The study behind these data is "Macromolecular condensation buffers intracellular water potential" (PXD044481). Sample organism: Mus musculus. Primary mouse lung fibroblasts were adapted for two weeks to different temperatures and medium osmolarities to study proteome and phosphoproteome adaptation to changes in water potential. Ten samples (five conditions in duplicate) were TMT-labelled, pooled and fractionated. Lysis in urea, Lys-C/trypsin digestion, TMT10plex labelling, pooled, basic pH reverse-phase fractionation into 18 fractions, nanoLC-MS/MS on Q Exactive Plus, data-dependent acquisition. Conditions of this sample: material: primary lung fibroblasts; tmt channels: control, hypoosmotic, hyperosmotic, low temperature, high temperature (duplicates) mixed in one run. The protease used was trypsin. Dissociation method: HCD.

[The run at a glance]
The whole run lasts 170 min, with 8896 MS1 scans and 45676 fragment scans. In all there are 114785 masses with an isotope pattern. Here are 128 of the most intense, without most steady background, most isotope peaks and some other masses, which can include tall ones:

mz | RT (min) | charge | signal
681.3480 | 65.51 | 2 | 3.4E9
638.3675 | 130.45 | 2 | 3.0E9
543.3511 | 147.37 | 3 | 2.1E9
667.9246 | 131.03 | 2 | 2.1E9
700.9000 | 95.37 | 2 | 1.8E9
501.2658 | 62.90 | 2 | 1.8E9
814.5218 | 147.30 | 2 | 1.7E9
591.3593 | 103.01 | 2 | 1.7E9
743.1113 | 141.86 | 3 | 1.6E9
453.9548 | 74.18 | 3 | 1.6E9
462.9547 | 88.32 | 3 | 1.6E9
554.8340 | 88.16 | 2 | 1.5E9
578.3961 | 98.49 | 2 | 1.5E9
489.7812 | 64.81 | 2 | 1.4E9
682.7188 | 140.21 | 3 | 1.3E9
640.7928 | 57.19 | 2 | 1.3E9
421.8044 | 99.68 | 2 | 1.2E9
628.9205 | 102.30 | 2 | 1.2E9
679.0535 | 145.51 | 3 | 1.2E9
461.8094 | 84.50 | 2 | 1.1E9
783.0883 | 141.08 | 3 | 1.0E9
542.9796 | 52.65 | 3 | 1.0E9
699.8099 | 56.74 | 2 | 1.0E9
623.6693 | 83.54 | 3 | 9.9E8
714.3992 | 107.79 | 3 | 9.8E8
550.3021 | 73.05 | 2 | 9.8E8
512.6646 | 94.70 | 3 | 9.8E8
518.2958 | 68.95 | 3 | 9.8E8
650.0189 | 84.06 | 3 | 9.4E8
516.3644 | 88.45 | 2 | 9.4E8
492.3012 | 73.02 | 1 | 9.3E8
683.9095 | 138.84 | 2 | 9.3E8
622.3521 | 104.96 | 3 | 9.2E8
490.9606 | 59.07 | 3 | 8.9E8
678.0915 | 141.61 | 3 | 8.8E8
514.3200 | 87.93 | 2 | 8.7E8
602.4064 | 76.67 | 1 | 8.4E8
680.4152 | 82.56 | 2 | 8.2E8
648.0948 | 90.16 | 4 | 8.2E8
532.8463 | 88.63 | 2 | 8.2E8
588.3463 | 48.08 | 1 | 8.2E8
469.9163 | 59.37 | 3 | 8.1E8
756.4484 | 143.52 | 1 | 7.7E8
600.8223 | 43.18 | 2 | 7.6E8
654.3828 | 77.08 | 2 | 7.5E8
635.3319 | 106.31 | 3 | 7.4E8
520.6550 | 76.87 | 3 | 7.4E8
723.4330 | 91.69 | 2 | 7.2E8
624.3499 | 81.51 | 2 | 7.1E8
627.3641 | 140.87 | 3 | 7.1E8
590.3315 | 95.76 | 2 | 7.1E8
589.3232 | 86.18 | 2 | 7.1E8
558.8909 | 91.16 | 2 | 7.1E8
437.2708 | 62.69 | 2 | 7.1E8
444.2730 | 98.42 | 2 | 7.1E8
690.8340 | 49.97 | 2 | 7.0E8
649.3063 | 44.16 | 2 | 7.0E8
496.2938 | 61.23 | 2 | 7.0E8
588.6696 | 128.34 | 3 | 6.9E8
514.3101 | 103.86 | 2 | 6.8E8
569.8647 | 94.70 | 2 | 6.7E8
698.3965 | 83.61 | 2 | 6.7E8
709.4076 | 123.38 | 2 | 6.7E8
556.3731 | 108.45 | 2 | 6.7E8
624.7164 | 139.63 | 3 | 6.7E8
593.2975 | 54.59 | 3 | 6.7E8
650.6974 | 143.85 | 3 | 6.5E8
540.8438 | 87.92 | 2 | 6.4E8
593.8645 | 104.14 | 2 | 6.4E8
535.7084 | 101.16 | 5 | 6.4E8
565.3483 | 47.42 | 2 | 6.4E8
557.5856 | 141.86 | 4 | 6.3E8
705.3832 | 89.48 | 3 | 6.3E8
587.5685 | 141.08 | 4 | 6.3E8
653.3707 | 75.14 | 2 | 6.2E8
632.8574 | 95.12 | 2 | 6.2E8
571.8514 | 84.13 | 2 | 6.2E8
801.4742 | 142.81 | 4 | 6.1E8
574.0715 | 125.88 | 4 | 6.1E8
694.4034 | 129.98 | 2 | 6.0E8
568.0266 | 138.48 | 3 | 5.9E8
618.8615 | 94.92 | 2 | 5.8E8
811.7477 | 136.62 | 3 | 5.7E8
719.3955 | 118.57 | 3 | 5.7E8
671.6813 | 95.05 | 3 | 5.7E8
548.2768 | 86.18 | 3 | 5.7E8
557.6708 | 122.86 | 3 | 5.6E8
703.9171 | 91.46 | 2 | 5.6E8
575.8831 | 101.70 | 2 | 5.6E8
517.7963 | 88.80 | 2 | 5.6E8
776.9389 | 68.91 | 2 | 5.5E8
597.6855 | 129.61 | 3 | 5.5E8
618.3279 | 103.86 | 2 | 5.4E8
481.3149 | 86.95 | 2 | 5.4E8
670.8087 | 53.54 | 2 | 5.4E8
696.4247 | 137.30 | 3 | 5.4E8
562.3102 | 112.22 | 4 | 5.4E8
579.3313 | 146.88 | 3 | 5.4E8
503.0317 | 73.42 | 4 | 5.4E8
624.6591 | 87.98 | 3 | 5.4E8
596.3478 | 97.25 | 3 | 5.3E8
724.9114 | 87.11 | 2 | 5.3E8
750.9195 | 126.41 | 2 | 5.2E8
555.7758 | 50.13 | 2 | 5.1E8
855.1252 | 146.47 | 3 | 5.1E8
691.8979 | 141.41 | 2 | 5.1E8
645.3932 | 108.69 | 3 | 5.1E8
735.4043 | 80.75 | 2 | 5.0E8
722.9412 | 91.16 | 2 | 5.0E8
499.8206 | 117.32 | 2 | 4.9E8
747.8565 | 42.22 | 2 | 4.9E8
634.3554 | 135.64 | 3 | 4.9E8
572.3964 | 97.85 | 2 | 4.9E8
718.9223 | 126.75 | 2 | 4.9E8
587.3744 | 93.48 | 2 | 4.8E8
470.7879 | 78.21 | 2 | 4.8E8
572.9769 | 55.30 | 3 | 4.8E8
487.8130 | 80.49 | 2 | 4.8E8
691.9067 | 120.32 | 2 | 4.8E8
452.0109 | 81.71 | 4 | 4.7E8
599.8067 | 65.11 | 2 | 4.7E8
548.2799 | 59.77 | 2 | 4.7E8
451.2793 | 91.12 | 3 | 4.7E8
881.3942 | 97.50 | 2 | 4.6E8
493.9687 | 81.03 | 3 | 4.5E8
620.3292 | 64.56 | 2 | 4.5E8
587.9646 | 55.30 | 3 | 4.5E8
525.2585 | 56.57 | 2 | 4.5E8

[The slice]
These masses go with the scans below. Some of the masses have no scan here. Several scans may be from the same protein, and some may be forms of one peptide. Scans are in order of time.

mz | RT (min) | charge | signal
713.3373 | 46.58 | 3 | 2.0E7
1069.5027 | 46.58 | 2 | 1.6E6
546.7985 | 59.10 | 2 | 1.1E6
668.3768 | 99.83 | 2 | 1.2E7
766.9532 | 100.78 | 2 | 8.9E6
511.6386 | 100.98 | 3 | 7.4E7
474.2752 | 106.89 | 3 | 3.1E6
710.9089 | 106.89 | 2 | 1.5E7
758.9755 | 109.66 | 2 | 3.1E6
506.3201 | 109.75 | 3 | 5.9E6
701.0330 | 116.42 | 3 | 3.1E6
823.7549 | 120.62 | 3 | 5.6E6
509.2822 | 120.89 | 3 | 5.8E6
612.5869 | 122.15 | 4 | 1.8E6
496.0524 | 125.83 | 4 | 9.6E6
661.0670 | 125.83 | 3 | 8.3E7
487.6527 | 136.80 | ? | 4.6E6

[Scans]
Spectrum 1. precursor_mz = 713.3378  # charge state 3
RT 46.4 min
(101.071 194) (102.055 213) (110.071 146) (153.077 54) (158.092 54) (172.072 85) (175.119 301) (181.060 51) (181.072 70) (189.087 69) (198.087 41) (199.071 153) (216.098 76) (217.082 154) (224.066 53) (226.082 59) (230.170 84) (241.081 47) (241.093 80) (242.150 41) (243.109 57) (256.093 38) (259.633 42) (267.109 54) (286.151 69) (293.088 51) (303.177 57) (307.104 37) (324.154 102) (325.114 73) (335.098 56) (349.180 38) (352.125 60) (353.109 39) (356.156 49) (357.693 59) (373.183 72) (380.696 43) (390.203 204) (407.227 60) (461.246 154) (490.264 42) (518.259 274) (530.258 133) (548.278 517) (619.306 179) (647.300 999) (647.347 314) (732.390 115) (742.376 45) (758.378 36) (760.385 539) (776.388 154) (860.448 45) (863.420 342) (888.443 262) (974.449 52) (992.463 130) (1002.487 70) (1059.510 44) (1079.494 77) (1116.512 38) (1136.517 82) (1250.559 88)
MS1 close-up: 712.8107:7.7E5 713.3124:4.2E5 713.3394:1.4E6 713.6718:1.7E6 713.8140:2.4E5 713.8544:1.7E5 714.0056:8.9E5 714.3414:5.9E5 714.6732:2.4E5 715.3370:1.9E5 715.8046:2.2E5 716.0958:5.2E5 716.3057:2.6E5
Fragment assignments: 175.119 -> y1 +R; 303.177 -> y2 +Q; 461.246 -> y4 +AS; 548.278 -> y5 +S; 647.347 -> y6 +V; 776.388 -> y7 +E; 863.420 -> y8 +S; 992.463 -> y9 +E; 1079.494 -> y10 +S; 1136.517 -> y11 +G; 1250.559 -> y12 +N; 390.203 -> b1 +(tmt)-C(cam); 518.259 -> b2 +Q; 647.300 -> b3 +E; 760.385 -> b4 +I; 888.443 -> b5 +Q; 1002.487 -> b6 +N; 1059.510 -> b7 +G; 158.092 -> y1-NH3; 286.151 -> y2-NH3; 373.183 -> y3-NH3; 758.378 -> y7-H2O; 974.449 -> y9-H2O; 742.376 -> b4-H2O; 490.264 -> a2; 619.306 -> a3; 732.390 -> a4; 860.448 -> a5; 172.072 -> internal NG; 189.087 -> internal SE-CO; 198.087 -> internal SQ-H2O; 199.071 -> internal SE-H2O; 216.098 -> internal SQ; 217.082 -> internal SE; 242.150 -> internal IQ; 243.109 -> internal QN; 101.071 -> imm(Q); 102.055 -> imm(E); 230.170 -> cleaved tag
Sequence: (tmt)-C(cam)QEIQNGSESEVSASQR
Match probability: 0.99

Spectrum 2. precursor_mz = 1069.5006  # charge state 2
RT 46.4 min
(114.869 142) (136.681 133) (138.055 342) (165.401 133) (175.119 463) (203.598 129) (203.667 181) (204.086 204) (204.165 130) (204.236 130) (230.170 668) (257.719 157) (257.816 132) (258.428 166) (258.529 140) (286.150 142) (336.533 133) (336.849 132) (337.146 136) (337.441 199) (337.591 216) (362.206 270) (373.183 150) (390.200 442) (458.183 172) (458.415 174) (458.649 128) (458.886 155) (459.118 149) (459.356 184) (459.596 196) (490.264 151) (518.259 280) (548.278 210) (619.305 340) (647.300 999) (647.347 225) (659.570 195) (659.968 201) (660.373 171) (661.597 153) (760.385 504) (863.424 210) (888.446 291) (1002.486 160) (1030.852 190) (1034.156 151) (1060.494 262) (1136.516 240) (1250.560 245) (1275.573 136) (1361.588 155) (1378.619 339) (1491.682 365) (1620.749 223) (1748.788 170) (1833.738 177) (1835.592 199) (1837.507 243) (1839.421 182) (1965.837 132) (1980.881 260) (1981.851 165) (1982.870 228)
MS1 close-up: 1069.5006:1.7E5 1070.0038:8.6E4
Same neutral mass as scan 1, at another charge and at about the same time. Shared peaks include scan 1's b5, b6, y1, y5, y6, y8, y11 and y12.
Fragment assignments: 175.119 -> y1 +R; 548.278 -> y5; 647.347 -> y6 +V; 863.424 -> y8 +SE; 1136.516 -> y11 +GSE; 1250.560 -> y12 +N; 1378.619 -> y13 +Q; 1620.749 -> y15 +EI; 390.200 -> b1 +(tmt)-C(cam); 518.259 -> b2 +Q; 647.300 -> b3 +E; 760.385 -> b4 +I; 888.446 -> b5 +Q; 1002.486 -> b6 +N; 1275.573 -> b9 +GSE; 1748.788 -> b14; 286.150 -> y2-NH3; 373.183 -> y3-NH3; 1361.588 -> y13-NH3; 362.206 -> a1; 490.264 -> a2; 619.305 -> a3; 1060.494 -> p-H2O++; 230.170 -> cleaved tag
Sequence: (tmt)-C(cam)QEIQNGSESEVSASQR
Match probability: 0.99

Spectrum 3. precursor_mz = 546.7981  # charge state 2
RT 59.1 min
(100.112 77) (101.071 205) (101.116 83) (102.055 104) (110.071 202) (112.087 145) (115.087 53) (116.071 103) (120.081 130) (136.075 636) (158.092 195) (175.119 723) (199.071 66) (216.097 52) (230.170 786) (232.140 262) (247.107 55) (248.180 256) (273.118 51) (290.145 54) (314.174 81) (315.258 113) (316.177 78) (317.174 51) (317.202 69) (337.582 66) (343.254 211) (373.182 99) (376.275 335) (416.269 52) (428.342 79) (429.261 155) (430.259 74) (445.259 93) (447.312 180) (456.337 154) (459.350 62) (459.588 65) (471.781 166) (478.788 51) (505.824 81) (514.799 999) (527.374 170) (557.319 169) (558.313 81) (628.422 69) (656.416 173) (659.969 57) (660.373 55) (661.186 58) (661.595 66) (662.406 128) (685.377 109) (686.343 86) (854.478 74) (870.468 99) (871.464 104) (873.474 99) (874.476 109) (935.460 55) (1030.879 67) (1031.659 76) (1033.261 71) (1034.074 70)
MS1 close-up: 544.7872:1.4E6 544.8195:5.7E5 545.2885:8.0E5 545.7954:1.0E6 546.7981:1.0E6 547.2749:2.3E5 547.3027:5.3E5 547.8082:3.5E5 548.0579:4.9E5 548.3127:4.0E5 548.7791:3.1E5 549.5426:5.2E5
Fragment assignments: 175.119 -> y1 +R; 290.145 -> y2 +D; 343.254 -> b1 +(tmt)-L; 456.337 -> b2 +I; 527.374 -> b3 +A; 656.416 -> b4 +E; 158.092 -> y1-NH3; 273.118 -> y2-NH3; 373.182 -> y3-CH4SO; 686.343 -> y6-CH4SO; 854.478 -> b6-CH4SO; 315.258 -> a1; 428.342 -> a2; 628.422 -> a4; 514.799 -> p-CH4SO++; 102.055 -> imm(E); 112.087 -> imm(R-NH3); 230.170 -> cleaved tag
Sequence: (tmt)-LIAEM(ox)DR
Match probability: 0.99

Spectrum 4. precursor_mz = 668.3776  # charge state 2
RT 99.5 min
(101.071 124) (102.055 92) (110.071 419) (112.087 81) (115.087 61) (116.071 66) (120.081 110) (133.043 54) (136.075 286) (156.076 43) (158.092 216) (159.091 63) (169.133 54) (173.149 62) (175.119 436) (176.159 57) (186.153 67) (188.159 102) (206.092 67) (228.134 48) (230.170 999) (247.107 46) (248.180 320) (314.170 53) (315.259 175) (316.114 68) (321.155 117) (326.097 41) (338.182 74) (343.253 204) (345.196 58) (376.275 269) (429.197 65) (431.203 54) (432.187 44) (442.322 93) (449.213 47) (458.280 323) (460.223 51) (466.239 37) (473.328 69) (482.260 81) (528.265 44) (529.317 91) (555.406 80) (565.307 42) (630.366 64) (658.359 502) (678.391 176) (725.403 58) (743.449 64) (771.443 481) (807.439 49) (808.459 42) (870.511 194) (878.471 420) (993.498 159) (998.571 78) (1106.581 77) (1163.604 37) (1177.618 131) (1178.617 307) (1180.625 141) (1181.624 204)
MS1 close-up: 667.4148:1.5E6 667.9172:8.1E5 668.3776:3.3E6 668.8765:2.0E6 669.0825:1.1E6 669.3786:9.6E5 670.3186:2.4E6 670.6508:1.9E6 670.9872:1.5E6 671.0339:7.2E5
Fragment assignments: 175.119 -> y1 +R; 338.182 -> y2 +Y; 466.239 -> y3 +Q; 565.307 -> y4 +V; 678.391 -> y5 +L; 807.439 -> y6 +E; 878.471 -> y7 +A; 993.498 -> y8 +D; 343.253 -> b1 +(tmt)-L; 458.280 -> b2 +D; 529.317 -> b3 +A; 658.359 -> b4 +E; 771.443 -> b5 +L; 870.511 -> b6 +V; 998.571 -> b7 +Q; 158.092 -> y1-NH3; 321.155 -> y2-NH3; 449.213 -> y3-NH3; 315.259 -> a1; 630.366 -> a4; 743.449 -> a5; 228.134 -> internal VQ; 314.170 -> internal AEL; 316.114 -> internal DAE; 429.197 -> internal DAEL; 101.071 -> imm(Q); 102.055 -> imm(E); 112.087 -> imm(R-NH3); 136.075 -> imm(Y); 230.170 -> cleaved tag
Sequence: (tmt)-LDAELVQYR
Match probability: 0.99

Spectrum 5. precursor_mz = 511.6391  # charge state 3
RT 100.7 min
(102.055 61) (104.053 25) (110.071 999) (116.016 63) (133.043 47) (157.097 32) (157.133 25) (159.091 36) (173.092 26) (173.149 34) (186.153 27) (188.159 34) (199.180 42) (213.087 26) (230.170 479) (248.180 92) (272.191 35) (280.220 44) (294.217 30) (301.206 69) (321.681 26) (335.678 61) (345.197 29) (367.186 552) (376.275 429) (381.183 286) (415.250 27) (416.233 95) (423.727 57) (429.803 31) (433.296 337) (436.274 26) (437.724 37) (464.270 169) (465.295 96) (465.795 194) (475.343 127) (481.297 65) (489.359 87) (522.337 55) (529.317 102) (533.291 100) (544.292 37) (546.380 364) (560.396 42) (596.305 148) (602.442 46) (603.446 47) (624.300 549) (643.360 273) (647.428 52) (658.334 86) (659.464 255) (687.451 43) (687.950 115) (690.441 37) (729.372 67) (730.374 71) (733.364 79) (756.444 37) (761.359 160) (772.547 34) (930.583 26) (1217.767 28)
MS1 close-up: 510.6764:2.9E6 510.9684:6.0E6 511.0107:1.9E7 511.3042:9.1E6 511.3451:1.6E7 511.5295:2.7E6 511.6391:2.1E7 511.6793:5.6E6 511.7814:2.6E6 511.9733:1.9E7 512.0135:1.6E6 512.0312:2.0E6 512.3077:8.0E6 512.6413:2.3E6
Fragment assignments: 376.275 -> y1 +K(tmt); 433.296 -> y2 +G; 546.380 -> y3 +L; 659.464 -> y4 +L; 772.547 -> y5 +I; 301.206 -> b1 +(tmt)-A; 464.270 -> b2 +Y; 624.300 -> b3 +C(cam); 761.359 -> b4 +H; 381.183 -> b4++; 437.724 -> b5++ +I; 436.274 -> a2; 596.305 -> a3; 733.364 -> a4; 110.071 -> imm(H); 133.043 -> imm(C(cam)); 230.170 -> cleaved tag
Sequence: (tmt)-AYC(cam)HILLGK(tmt)
Match probability: 0.99

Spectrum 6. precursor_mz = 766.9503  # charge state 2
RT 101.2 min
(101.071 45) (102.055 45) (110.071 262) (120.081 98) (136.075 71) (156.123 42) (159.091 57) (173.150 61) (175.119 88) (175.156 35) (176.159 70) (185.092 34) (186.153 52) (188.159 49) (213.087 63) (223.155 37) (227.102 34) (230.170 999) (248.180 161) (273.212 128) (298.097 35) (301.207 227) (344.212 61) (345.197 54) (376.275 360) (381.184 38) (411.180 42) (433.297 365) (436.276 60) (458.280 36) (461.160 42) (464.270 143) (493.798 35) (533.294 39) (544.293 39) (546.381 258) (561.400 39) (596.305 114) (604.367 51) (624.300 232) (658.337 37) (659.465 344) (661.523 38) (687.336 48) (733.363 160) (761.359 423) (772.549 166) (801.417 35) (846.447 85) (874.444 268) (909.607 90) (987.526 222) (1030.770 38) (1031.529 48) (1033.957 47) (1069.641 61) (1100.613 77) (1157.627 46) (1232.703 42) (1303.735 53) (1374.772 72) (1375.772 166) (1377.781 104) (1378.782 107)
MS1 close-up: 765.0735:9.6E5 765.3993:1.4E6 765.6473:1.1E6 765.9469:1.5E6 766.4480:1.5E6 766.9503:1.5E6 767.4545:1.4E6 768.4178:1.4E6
Same neutral mass as scan 5, at another charge and at about the same time. The peaks in common include scan 5's b3, b4, b4++, y1, y2, y3, y4 and y5.
Fragment assignments: 376.275 -> y1 +K(tmt); 433.297 -> y2 +G; 546.381 -> y3 +L; 659.465 -> y4 +L; 772.549 -> y5 +I; 909.607 -> y6 +H; 1069.641 -> y7 +C(cam); 1232.703 -> y8 +Y; 301.207 -> b1 +(tmt)-A; 464.270 -> b2 +Y; 624.300 -> b3 +C(cam); 761.359 -> b4 +H; 381.184 -> b4++; 874.444 -> b5 +I; 987.526 -> b6 +L; 1100.613 -> b7 +L; 1157.627 -> b8 +G; 273.212 -> a1; 436.276 -> a2; 596.305 -> a3; 733.363 -> a4; 846.447 -> a5; 298.097 -> internal C(cam)H; 411.180 -> internal C(cam)HI; 461.160 -> internal YC(cam)H; 110.071 -> imm(H); 136.075 -> imm(Y); 230.170 -> cleaved tag
Sequence: (tmt)-AYC(cam)HILLGK(tmt)
Match probability: 0.99

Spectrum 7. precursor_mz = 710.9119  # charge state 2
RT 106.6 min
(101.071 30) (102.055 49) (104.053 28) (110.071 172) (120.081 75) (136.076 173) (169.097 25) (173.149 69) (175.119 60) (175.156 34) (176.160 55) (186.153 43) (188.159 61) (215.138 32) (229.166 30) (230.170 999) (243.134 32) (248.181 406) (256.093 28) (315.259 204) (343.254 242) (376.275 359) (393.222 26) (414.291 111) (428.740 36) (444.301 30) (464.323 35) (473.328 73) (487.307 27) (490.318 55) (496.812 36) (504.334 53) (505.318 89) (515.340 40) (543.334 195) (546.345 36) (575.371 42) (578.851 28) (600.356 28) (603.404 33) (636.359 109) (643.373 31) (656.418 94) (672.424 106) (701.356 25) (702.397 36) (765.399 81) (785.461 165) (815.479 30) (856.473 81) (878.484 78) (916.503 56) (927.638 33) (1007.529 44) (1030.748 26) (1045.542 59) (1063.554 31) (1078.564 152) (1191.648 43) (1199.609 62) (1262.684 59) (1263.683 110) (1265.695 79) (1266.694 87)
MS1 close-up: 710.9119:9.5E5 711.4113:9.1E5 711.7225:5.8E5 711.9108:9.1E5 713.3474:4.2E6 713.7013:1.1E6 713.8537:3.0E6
Fragment assignments: 376.275 -> y1 +K(tmt); 505.318 -> y2 +E; 636.359 -> y3 +M; 765.399 -> y4 +E; 878.484 -> y5 +L; 1007.529 -> y6 +E; 1078.564 -> y7 +A; 343.254 -> b1 +(tmt)-I; 414.291 -> b2 +A; 543.334 -> b3 +E; 656.418 -> b4 +L; 785.461 -> b5 +E; 916.503 -> b6 +M; 1045.542 -> b7 +E; 487.307 -> y2-H2O; 315.259 -> a1; 515.340 -> a3; 702.397 -> p-NH3++; 102.055 -> imm(E); 104.053 -> imm(M); 230.170 -> cleaved tag
Sequence: (tmt)-IAELEMEK(tmt)
Match probability: 0.99

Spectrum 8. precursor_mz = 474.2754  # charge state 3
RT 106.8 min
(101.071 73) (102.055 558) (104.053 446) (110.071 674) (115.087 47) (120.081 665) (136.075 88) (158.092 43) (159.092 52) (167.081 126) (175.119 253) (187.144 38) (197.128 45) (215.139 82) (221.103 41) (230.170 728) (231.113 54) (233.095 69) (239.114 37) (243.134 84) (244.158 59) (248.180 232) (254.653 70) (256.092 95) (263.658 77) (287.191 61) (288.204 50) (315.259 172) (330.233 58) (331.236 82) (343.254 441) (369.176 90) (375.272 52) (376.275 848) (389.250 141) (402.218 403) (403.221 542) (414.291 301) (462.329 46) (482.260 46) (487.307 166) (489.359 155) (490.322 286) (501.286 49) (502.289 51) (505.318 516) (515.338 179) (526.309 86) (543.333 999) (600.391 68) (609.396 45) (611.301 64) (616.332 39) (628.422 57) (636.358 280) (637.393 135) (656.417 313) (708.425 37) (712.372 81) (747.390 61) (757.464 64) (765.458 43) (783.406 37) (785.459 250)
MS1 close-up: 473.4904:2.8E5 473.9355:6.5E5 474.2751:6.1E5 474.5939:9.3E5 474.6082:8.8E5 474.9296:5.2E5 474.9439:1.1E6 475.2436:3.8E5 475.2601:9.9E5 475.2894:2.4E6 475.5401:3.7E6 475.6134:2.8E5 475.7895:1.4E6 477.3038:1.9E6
Same neutral mass as scan 7, in a different charge state and at about the same time. The peaks in common include scan 7's b1, b2, b3, b4, b5, y1, y2 and y3.
Fragment assignments: 376.275 -> y1 +K(tmt); 505.318 -> y2 +E; 636.358 -> y3 +M; 343.254 -> b1 +(tmt)-I; 414.291 -> b2 +A; 543.333 -> b3 +E; 656.417 -> b4 +L; 785.459 -> b5 +E; 487.307 -> y2-H2O; 244.158 -> y2-H2O++; 747.390 -> y4-H2O; 315.259 -> a1; 515.338 -> a3; 628.422 -> a4; 757.464 -> a5; 215.139 -> internal EL-CO; 243.134 -> internal EL; 102.055 -> imm(E); 104.053 -> imm(M); 230.170 -> cleaved tag
Sequence: (tmt)-IAELEMEK(tmt)
Match probability: 0.99

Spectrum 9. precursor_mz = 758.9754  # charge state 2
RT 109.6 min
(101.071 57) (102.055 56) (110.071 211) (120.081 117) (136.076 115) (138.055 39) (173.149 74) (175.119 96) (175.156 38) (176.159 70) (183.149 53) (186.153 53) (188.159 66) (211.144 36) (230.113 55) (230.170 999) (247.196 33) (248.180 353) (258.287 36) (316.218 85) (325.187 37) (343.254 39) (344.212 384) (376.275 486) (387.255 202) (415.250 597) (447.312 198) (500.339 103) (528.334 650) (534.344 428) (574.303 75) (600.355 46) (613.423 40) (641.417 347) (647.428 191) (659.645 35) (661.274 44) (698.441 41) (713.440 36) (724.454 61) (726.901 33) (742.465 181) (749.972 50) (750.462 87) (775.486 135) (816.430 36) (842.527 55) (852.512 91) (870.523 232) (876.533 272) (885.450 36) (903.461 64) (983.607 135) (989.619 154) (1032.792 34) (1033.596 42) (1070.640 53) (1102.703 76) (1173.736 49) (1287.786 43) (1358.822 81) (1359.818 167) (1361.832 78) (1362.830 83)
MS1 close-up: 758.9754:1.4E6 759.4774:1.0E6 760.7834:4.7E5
Fragment assignments: 376.275 -> y1 +K(tmt); 447.312 -> y2 +A; 534.344 -> y3 +S; 647.428 -> y4 +I; 775.486 -> y5 +Q; 876.533 -> y6 +T; 989.619 -> y7 +L; 1102.703 -> y8 +L; 1173.736 -> y9 +A; 344.212 -> b1 +(tmt)-N; 415.250 -> b2 +A; 528.334 -> b3 +L; 641.417 -> b4 +L; 742.465 -> b5 +T; 870.523 -> b6 +Q; 983.607 -> b7 +I; 1070.640 -> b8 +S; 724.454 -> b5-H2O; 852.512 -> b6-H2O; 316.218 -> a1; 387.255 -> a2; 500.339 -> a3; 613.423 -> a4; 842.527 -> a6; 749.972 -> p-H2O++; 750.462 -> p-NH3++; 230.113 -> internal TQ; 101.071 -> imm(Q); 230.170 -> cleaved tag
Sequence: (tmt)-NALLTQISAK(tmt)
Match probability: 0.99

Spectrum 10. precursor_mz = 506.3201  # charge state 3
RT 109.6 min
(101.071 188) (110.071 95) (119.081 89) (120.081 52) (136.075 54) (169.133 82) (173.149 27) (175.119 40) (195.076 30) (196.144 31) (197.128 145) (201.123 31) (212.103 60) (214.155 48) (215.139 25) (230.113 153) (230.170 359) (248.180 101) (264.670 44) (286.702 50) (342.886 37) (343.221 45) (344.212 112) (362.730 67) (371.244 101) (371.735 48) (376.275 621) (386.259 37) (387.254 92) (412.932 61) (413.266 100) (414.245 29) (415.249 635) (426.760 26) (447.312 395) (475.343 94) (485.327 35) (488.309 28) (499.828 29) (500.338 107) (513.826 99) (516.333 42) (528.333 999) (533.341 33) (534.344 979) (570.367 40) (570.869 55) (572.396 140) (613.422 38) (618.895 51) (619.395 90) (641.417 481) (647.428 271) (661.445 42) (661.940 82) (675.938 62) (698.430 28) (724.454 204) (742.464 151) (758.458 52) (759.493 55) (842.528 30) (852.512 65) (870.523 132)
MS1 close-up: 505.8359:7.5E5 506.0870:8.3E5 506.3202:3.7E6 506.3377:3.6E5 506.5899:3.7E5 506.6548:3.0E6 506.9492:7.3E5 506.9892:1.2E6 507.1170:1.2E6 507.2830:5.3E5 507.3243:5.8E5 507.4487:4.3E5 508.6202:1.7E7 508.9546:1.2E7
The same neutral mass as scan 9, at another charge and at about the same time. The peaks in common include that scan's b3, b4, b5, b6, y1, y2, y3 and y4.
Fragment assignments: 376.275 -> y1 +K(tmt); 447.312 -> y2 +A; 534.344 -> y3 +S; 647.428 -> y4 +I; 344.212 -> b1 +(tmt)-N; 415.249 -> b2 +A; 528.333 -> b3 +L; 641.417 -> b4 +L; 742.464 -> b5 +T; 870.523 -> b6 +Q; 516.333 -> y3-H2O; 758.458 -> y5-NH3; 724.454 -> b5-H2O; 852.512 -> b6-H2O; 387.254 -> a2; 500.338 -> a3; 613.422 -> a4; 842.528 -> a6; 197.128 -> internal LT-H2O; 201.123 -> internal IS; 212.103 -> internal TQ-H2O; 215.139 -> internal LT; 230.113 -> internal TQ; 101.071 -> imm(Q); 230.170 -> cleaved tag
Sequence: (tmt)-NALLTQISAK(tmt)
Match probability: 0.99

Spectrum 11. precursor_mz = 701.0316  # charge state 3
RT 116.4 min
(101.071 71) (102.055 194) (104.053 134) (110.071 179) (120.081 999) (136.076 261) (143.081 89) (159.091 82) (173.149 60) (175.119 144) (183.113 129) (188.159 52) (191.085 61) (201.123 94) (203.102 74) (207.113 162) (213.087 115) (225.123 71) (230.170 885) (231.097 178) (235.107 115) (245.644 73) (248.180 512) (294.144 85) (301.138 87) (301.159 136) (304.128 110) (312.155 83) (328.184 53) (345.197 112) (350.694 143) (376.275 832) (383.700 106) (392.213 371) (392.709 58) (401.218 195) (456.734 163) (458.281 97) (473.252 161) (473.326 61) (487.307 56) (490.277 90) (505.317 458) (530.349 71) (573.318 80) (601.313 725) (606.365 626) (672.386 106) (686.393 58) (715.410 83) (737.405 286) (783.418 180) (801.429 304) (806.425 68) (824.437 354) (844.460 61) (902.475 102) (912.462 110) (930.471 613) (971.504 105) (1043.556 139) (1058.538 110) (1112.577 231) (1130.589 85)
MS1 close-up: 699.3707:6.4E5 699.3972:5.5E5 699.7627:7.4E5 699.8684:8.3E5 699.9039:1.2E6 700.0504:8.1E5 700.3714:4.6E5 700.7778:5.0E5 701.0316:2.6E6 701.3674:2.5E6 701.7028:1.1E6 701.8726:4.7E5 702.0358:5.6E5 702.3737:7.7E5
Fragment assignments: 376.275 -> y1 +K(tmt); 505.317 -> y2 +E; 606.365 -> y3 +T; 737.405 -> y4 +M; 824.437 -> y5 +S; 971.504 -> y6 +F; 1058.538 -> y7 +S; 345.197 -> b1 +(tmt)-D; 473.252 -> b2 +Q; 601.313 -> b3 +Q; 801.429 -> b5 +VT; 930.471 -> b6 +E; 1043.556 -> b7 +L; 1130.589 -> b8 +S; 487.307 -> y2-H2O; 806.425 -> y5-H2O; 783.418 -> b5-H2O; 912.462 -> b6-H2O; 1112.577 -> b8-H2O; 573.318 -> a3; 902.475 -> a6; 183.113 -> internal VT-H2O; 201.123 -> internal VT; 203.102 -> internal TE-CO; 207.113 -> internal SF-CO; 213.087 -> internal TE-H2O; 231.097 -> internal TE; 235.107 -> internal SF; 101.071 -> imm(Q); 102.055 -> imm(E); 104.053 -> imm(M); 120.081 -> imm(F); 230.170 -> cleaved tag
Sequence: (tmt)-DQQVTELSFSMTEK(tmt)
Match probability: 0.99

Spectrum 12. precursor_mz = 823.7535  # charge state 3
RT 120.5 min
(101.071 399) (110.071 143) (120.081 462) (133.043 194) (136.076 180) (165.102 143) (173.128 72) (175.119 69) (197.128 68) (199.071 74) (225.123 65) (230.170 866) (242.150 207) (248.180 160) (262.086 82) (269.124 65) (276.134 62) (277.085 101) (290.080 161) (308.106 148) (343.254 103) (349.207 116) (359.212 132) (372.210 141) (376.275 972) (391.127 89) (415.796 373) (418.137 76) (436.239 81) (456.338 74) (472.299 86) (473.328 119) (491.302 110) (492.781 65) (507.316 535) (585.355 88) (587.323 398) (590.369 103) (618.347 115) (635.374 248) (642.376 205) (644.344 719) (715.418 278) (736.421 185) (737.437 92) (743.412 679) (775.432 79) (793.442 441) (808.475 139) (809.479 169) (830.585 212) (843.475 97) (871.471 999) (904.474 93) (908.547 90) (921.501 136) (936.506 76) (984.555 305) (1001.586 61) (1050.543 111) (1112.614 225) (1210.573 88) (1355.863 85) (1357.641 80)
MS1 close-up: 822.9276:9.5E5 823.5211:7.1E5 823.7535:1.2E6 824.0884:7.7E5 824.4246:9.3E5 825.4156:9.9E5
Fragment assignments: 376.275 -> y1 +K(tmt); 507.316 -> y2 +M; 635.374 -> y3 +Q; 736.421 -> y4 +T; 793.442 -> y5 +G; 921.501 -> y6 +Q; 1050.543 -> y7 +E; 1210.573 -> y8 +C(cam); 1357.641 -> y9 +F; 359.212 -> b1 +(tmt)-E; 472.299 -> b2 +L; 587.323 -> b3 +D; 644.344 -> b4 +G; 743.412 -> b5 +V; 871.471 -> b6 +Q; 984.555 -> b7 +L; 1112.614 -> b8 +Q; 618.347 -> y3-NH3; 775.432 -> y5-H2O; 904.474 -> y6-NH3; 715.418 -> a5; 843.475 -> a6; 242.150 -> internal QL; 262.086 -> internal C(cam)E-CO; 276.134 -> internal QF; 290.080 -> internal C(cam)E; 308.106 -> internal FC(cam); 418.137 -> internal C(cam)EQ; 101.071 -> imm(Q); 120.081 -> imm(F); 133.043 -> imm(C(cam)); 230.170 -> cleaved tag
Sequence: (tmt)-ELDGVQLQFC(cam)EQGTQMK(tmt)
Match probability: 0.99

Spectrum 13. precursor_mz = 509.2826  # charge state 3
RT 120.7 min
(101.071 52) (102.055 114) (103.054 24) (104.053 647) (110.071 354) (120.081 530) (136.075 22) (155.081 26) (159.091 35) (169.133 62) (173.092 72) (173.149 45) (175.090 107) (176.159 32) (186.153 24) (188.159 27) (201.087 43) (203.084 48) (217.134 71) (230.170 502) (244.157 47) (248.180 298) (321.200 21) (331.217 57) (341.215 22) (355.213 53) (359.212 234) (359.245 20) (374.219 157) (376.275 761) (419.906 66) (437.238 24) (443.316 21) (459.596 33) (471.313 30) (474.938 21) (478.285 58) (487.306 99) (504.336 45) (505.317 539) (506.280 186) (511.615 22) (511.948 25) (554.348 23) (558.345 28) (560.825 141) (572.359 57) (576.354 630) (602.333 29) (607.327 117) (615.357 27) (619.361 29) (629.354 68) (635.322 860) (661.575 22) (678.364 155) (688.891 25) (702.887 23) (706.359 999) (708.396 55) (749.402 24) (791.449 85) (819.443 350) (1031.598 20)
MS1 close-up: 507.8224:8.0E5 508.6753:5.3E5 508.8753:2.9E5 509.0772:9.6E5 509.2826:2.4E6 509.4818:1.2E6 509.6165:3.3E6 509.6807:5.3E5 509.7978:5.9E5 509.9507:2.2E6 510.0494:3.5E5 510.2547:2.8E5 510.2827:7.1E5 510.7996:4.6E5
Fragment assignments: 376.275 -> y1 +K(tmt); 505.317 -> y2 +E; 576.354 -> y3 +A; 359.212 -> b1 +(tmt)-E; 506.280 -> b2 +F; 635.322 -> b3 +E; 706.359 -> b4 +A; 819.443 -> b5 +L; 359.245 -> y1-NH3; 487.306 -> y2-H2O; 244.157 -> y2-H2O++; 558.345 -> y3-H2O; 331.217 -> a1; 478.285 -> a2; 607.327 -> a3; 678.364 -> a4; 791.449 -> a5; 173.092 -> internal EA-CO; 175.090 -> internal MA-CO; 201.087 -> internal EA; 203.084 -> internal MA; 102.055 -> imm(E); 104.053 -> imm(M); 120.081 -> imm(F); 230.170 -> cleaved tag
Sequence: (tmt)-EFEALMAEK(tmt)
Match probability: 0.99

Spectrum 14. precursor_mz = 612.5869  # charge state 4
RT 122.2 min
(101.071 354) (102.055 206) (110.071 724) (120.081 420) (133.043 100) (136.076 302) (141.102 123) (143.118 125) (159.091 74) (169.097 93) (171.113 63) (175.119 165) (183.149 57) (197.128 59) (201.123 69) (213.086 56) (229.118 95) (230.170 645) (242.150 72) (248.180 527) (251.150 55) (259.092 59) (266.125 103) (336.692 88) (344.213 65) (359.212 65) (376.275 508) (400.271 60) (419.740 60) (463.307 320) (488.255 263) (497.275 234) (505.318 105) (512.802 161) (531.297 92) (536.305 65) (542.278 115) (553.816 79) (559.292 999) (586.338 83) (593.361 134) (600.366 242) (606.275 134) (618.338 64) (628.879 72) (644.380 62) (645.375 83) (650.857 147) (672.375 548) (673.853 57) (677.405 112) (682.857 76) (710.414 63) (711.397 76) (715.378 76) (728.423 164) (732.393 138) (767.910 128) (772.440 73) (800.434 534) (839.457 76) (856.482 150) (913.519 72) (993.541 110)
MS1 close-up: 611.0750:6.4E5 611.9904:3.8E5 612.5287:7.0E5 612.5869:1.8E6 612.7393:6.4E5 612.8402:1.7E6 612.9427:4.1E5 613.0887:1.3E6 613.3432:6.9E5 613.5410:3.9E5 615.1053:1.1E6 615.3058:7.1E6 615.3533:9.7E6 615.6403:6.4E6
Fragment assignments: 376.275 -> y1 +K(tmt); 463.307 -> y2 +S; 600.366 -> y3 +H; 728.423 -> y4 +Q; 856.482 -> y5 +Q; 993.541 -> y6 +H; 497.275 -> y6++; 553.816 -> y7++ +L; 618.338 -> y8++ +E; 682.857 -> y9++ +E; 732.393 -> y10++ +V; 767.910 -> y11++ +A; 359.212 -> b1 +(tmt)-E; 488.255 -> b2 +E; 559.292 -> b3 +A; 672.375 -> b4 +I; 800.434 -> b5 +Q; 913.519 -> b6 +L; 710.414 -> y4-H2O; 711.397 -> y4-NH3; 839.457 -> y5-NH3; 419.740 -> y5-H2O++; 673.853 -> y9-H2O++; 531.297 -> a3; 644.380 -> a4; 772.440 -> a5; 143.118 -> internal AV-CO; 171.113 -> internal AV; 201.123 -> internal VE-CO; 229.118 -> internal VE; 242.150 -> internal IQ; 251.150 -> internal LH; 259.092 -> internal EE; 266.125 -> internal HQ; 101.071 -> imm(Q); 102.055 -> imm(E); 110.071 -> imm(H); 230.170 -> cleaved tag
Sequence: (tmt)-EEAIQLAVEELHQQHSK(tmt)
Match probability: 0.99

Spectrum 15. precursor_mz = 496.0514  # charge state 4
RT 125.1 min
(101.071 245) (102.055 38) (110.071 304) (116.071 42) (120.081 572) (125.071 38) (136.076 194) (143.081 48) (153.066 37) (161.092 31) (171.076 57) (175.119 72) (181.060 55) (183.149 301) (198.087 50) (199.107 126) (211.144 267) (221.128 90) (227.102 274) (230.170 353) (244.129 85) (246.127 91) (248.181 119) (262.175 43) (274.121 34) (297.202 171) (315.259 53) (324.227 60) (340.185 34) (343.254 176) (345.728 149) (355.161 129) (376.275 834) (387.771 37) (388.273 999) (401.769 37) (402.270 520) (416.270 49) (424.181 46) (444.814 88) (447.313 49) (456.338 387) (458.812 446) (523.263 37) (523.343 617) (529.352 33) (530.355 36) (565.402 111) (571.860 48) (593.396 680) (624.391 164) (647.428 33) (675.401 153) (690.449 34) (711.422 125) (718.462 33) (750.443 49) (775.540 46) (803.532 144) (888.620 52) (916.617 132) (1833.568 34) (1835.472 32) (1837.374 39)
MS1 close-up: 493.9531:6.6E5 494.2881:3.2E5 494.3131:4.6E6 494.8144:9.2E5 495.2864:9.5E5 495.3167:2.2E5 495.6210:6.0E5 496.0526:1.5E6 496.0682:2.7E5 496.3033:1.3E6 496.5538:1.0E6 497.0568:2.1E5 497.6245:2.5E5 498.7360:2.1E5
Fragment assignments: 376.275 -> y1 +K(tmt); 523.343 -> y2 +F; 262.175 -> y2++; 624.391 -> y3 +T; 711.422 -> y4 +S; 343.254 -> b1 +(tmt)-L; 456.338 -> b2 +L; 593.396 -> b3 +H; 297.202 -> b3++; 690.449 -> b4 +P; 345.728 -> b4++; 803.532 -> b5 +I; 402.270 -> b5++; 916.617 -> b6 +I; 458.812 -> b6++; 571.860 -> b8++ +PE; 315.259 -> a1; 565.402 -> a3; 775.540 -> a5; 888.620 -> a6; 183.149 -> internal PI-CO; 199.107 -> internal PE-CO; 211.144 -> internal PI; 227.102 -> internal PE; 324.227 -> internal PII; 340.185 -> internal IPE; 355.161 -> internal PEQ; 101.071 -> imm(Q); 102.055 -> imm(E); 110.071 -> imm(H); 120.081 -> imm(F); 230.170 -> cleaved tag
Sequence: (tmt)-LLHPIIPEQSTFK(tmt)
Match probability: 0.99

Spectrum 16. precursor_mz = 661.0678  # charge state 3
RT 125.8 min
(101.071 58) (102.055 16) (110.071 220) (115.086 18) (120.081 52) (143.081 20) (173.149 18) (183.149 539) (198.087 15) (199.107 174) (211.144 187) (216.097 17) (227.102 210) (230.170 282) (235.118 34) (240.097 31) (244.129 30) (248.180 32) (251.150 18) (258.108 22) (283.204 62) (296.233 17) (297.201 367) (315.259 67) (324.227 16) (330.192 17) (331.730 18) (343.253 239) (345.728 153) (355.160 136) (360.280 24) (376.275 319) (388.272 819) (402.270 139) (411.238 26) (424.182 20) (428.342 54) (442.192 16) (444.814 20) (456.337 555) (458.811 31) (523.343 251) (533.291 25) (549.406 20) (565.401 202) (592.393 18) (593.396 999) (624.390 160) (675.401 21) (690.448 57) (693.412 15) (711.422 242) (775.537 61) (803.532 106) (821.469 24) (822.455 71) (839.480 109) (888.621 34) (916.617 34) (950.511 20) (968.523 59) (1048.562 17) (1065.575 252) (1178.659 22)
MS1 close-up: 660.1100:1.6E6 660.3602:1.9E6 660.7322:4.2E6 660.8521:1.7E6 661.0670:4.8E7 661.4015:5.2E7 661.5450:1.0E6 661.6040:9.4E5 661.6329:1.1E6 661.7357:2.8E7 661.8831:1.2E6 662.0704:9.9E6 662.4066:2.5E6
The same neutral mass as scan 15, in a different charge state. The peaks in common include that scan's b5, b5++, b6, b6++, y1, y2, y3 and y4.
Fragment assignments: 376.275 -> y1 +K(tmt); 523.343 -> y2 +F; 624.390 -> y3 +T; 711.422 -> y4 +S; 839.480 -> y5 +Q; 968.523 -> y6 +E; 1065.575 -> y7 +P; 533.291 -> y7++; 1178.659 -> y8 +I; 343.253 -> b1 +(tmt)-L; 456.337 -> b2 +L; 593.396 -> b3 +H; 297.201 -> b3++; 690.448 -> b4 +P; 345.728 -> b4++; 803.532 -> b5 +I; 402.270 -> b5++; 916.617 -> b6 +I; 458.811 -> b6++; 693.412 -> y4-H2O; 821.469 -> y5-H2O; 822.455 -> y5-NH3; 411.238 -> y5-H2O++; 950.511 -> y6-H2O; 315.259 -> a1; 428.342 -> a2; 565.401 -> a3; 775.537 -> a5; 888.621 -> a6; 183.149 -> internal PI-CO; 198.087 -> internal QS-H2O; 199.107 -> internal PE-CO; 211.144 -> internal PI; 216.097 -> internal QS; 227.102 -> internal PE; 235.118 -> internal HP; 240.097 -> internal EQ-H2O; 251.150 -> internal LH; 258.108 -> internal EQ; 324.227 -> internal PII; 355.160 -> internal PEQ; 442.192 -> internal PEQS; 101.071 -> imm(Q); 102.055 -> imm(E); 110.071 -> imm(H); 120.081 -> imm(F); 230.170 -> cleaved tag
Sequence: (tmt)-LLHPIIPEQSTFK(tmt)
Match probability: 0.99

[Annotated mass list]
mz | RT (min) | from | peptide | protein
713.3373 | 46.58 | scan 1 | (tmt)-C(cam)QEIQNGSESEVSASQR | Sugt1
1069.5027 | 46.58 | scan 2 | (tmt)-C(cam)QEIQNGSESEVSASQR | Sugt1
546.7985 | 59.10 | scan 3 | (tmt)-LIAEM(ox)DR | Golgb1
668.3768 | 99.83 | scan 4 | (tmt)-LDAELVQYR | Golgb1
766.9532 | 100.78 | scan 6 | (tmt)-AYC(cam)HILLGK(tmt) | Sugt1
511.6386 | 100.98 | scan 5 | (tmt)-AYC(cam)HILLGK(tmt) | Sugt1
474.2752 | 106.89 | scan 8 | (tmt)-IAELEMEK(tmt) | Golgb1
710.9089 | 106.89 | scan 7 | (tmt)-IAELEMEK(tmt) | Golgb1
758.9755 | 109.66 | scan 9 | (tmt)-NALLTQISAK(tmt) | Golgb1
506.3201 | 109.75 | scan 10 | (tmt)-NALLTQISAK(tmt) | Golgb1
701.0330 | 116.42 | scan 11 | (tmt)-DQQVTELSFSMTEK(tmt) | Golgb1
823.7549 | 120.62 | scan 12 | (tmt)-ELDGVQLQFC(cam)EQGTQMK(tmt) | Golgb1
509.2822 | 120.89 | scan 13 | (tmt)-EFEALMAEK(tmt) | Golgb1
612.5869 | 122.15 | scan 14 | (tmt)-EEAIQLAVEELHQQHSK(tmt) | Golgb1
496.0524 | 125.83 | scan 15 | (tmt)-LLHPIIPEQSTFK(tmt) | Sugt1
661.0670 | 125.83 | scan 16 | (tmt)-LLHPIIPEQSTFK(tmt) | Sugt1
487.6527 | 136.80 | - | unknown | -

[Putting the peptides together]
- Scans 1, 2, 5, 6, 15 and 16: 3 peptides of Protein SGT1 homolog (Sugt1, Q9CX34). These scans cover residues 52-60, 122-138 and 195-207 of its 336 residues.
- Scans 3, 4, 7, 8, 9, 10, 11, 12, 13 and 14: 8 peptides of Golgb1 protein (Golgb1, B2RWW2). These scans cover residues 819-835, 901-914, 1540-1546, 1729-1737, 1837-1844, 1859-1868, 2380-2396 and 2517-2525 of its 3238 residues.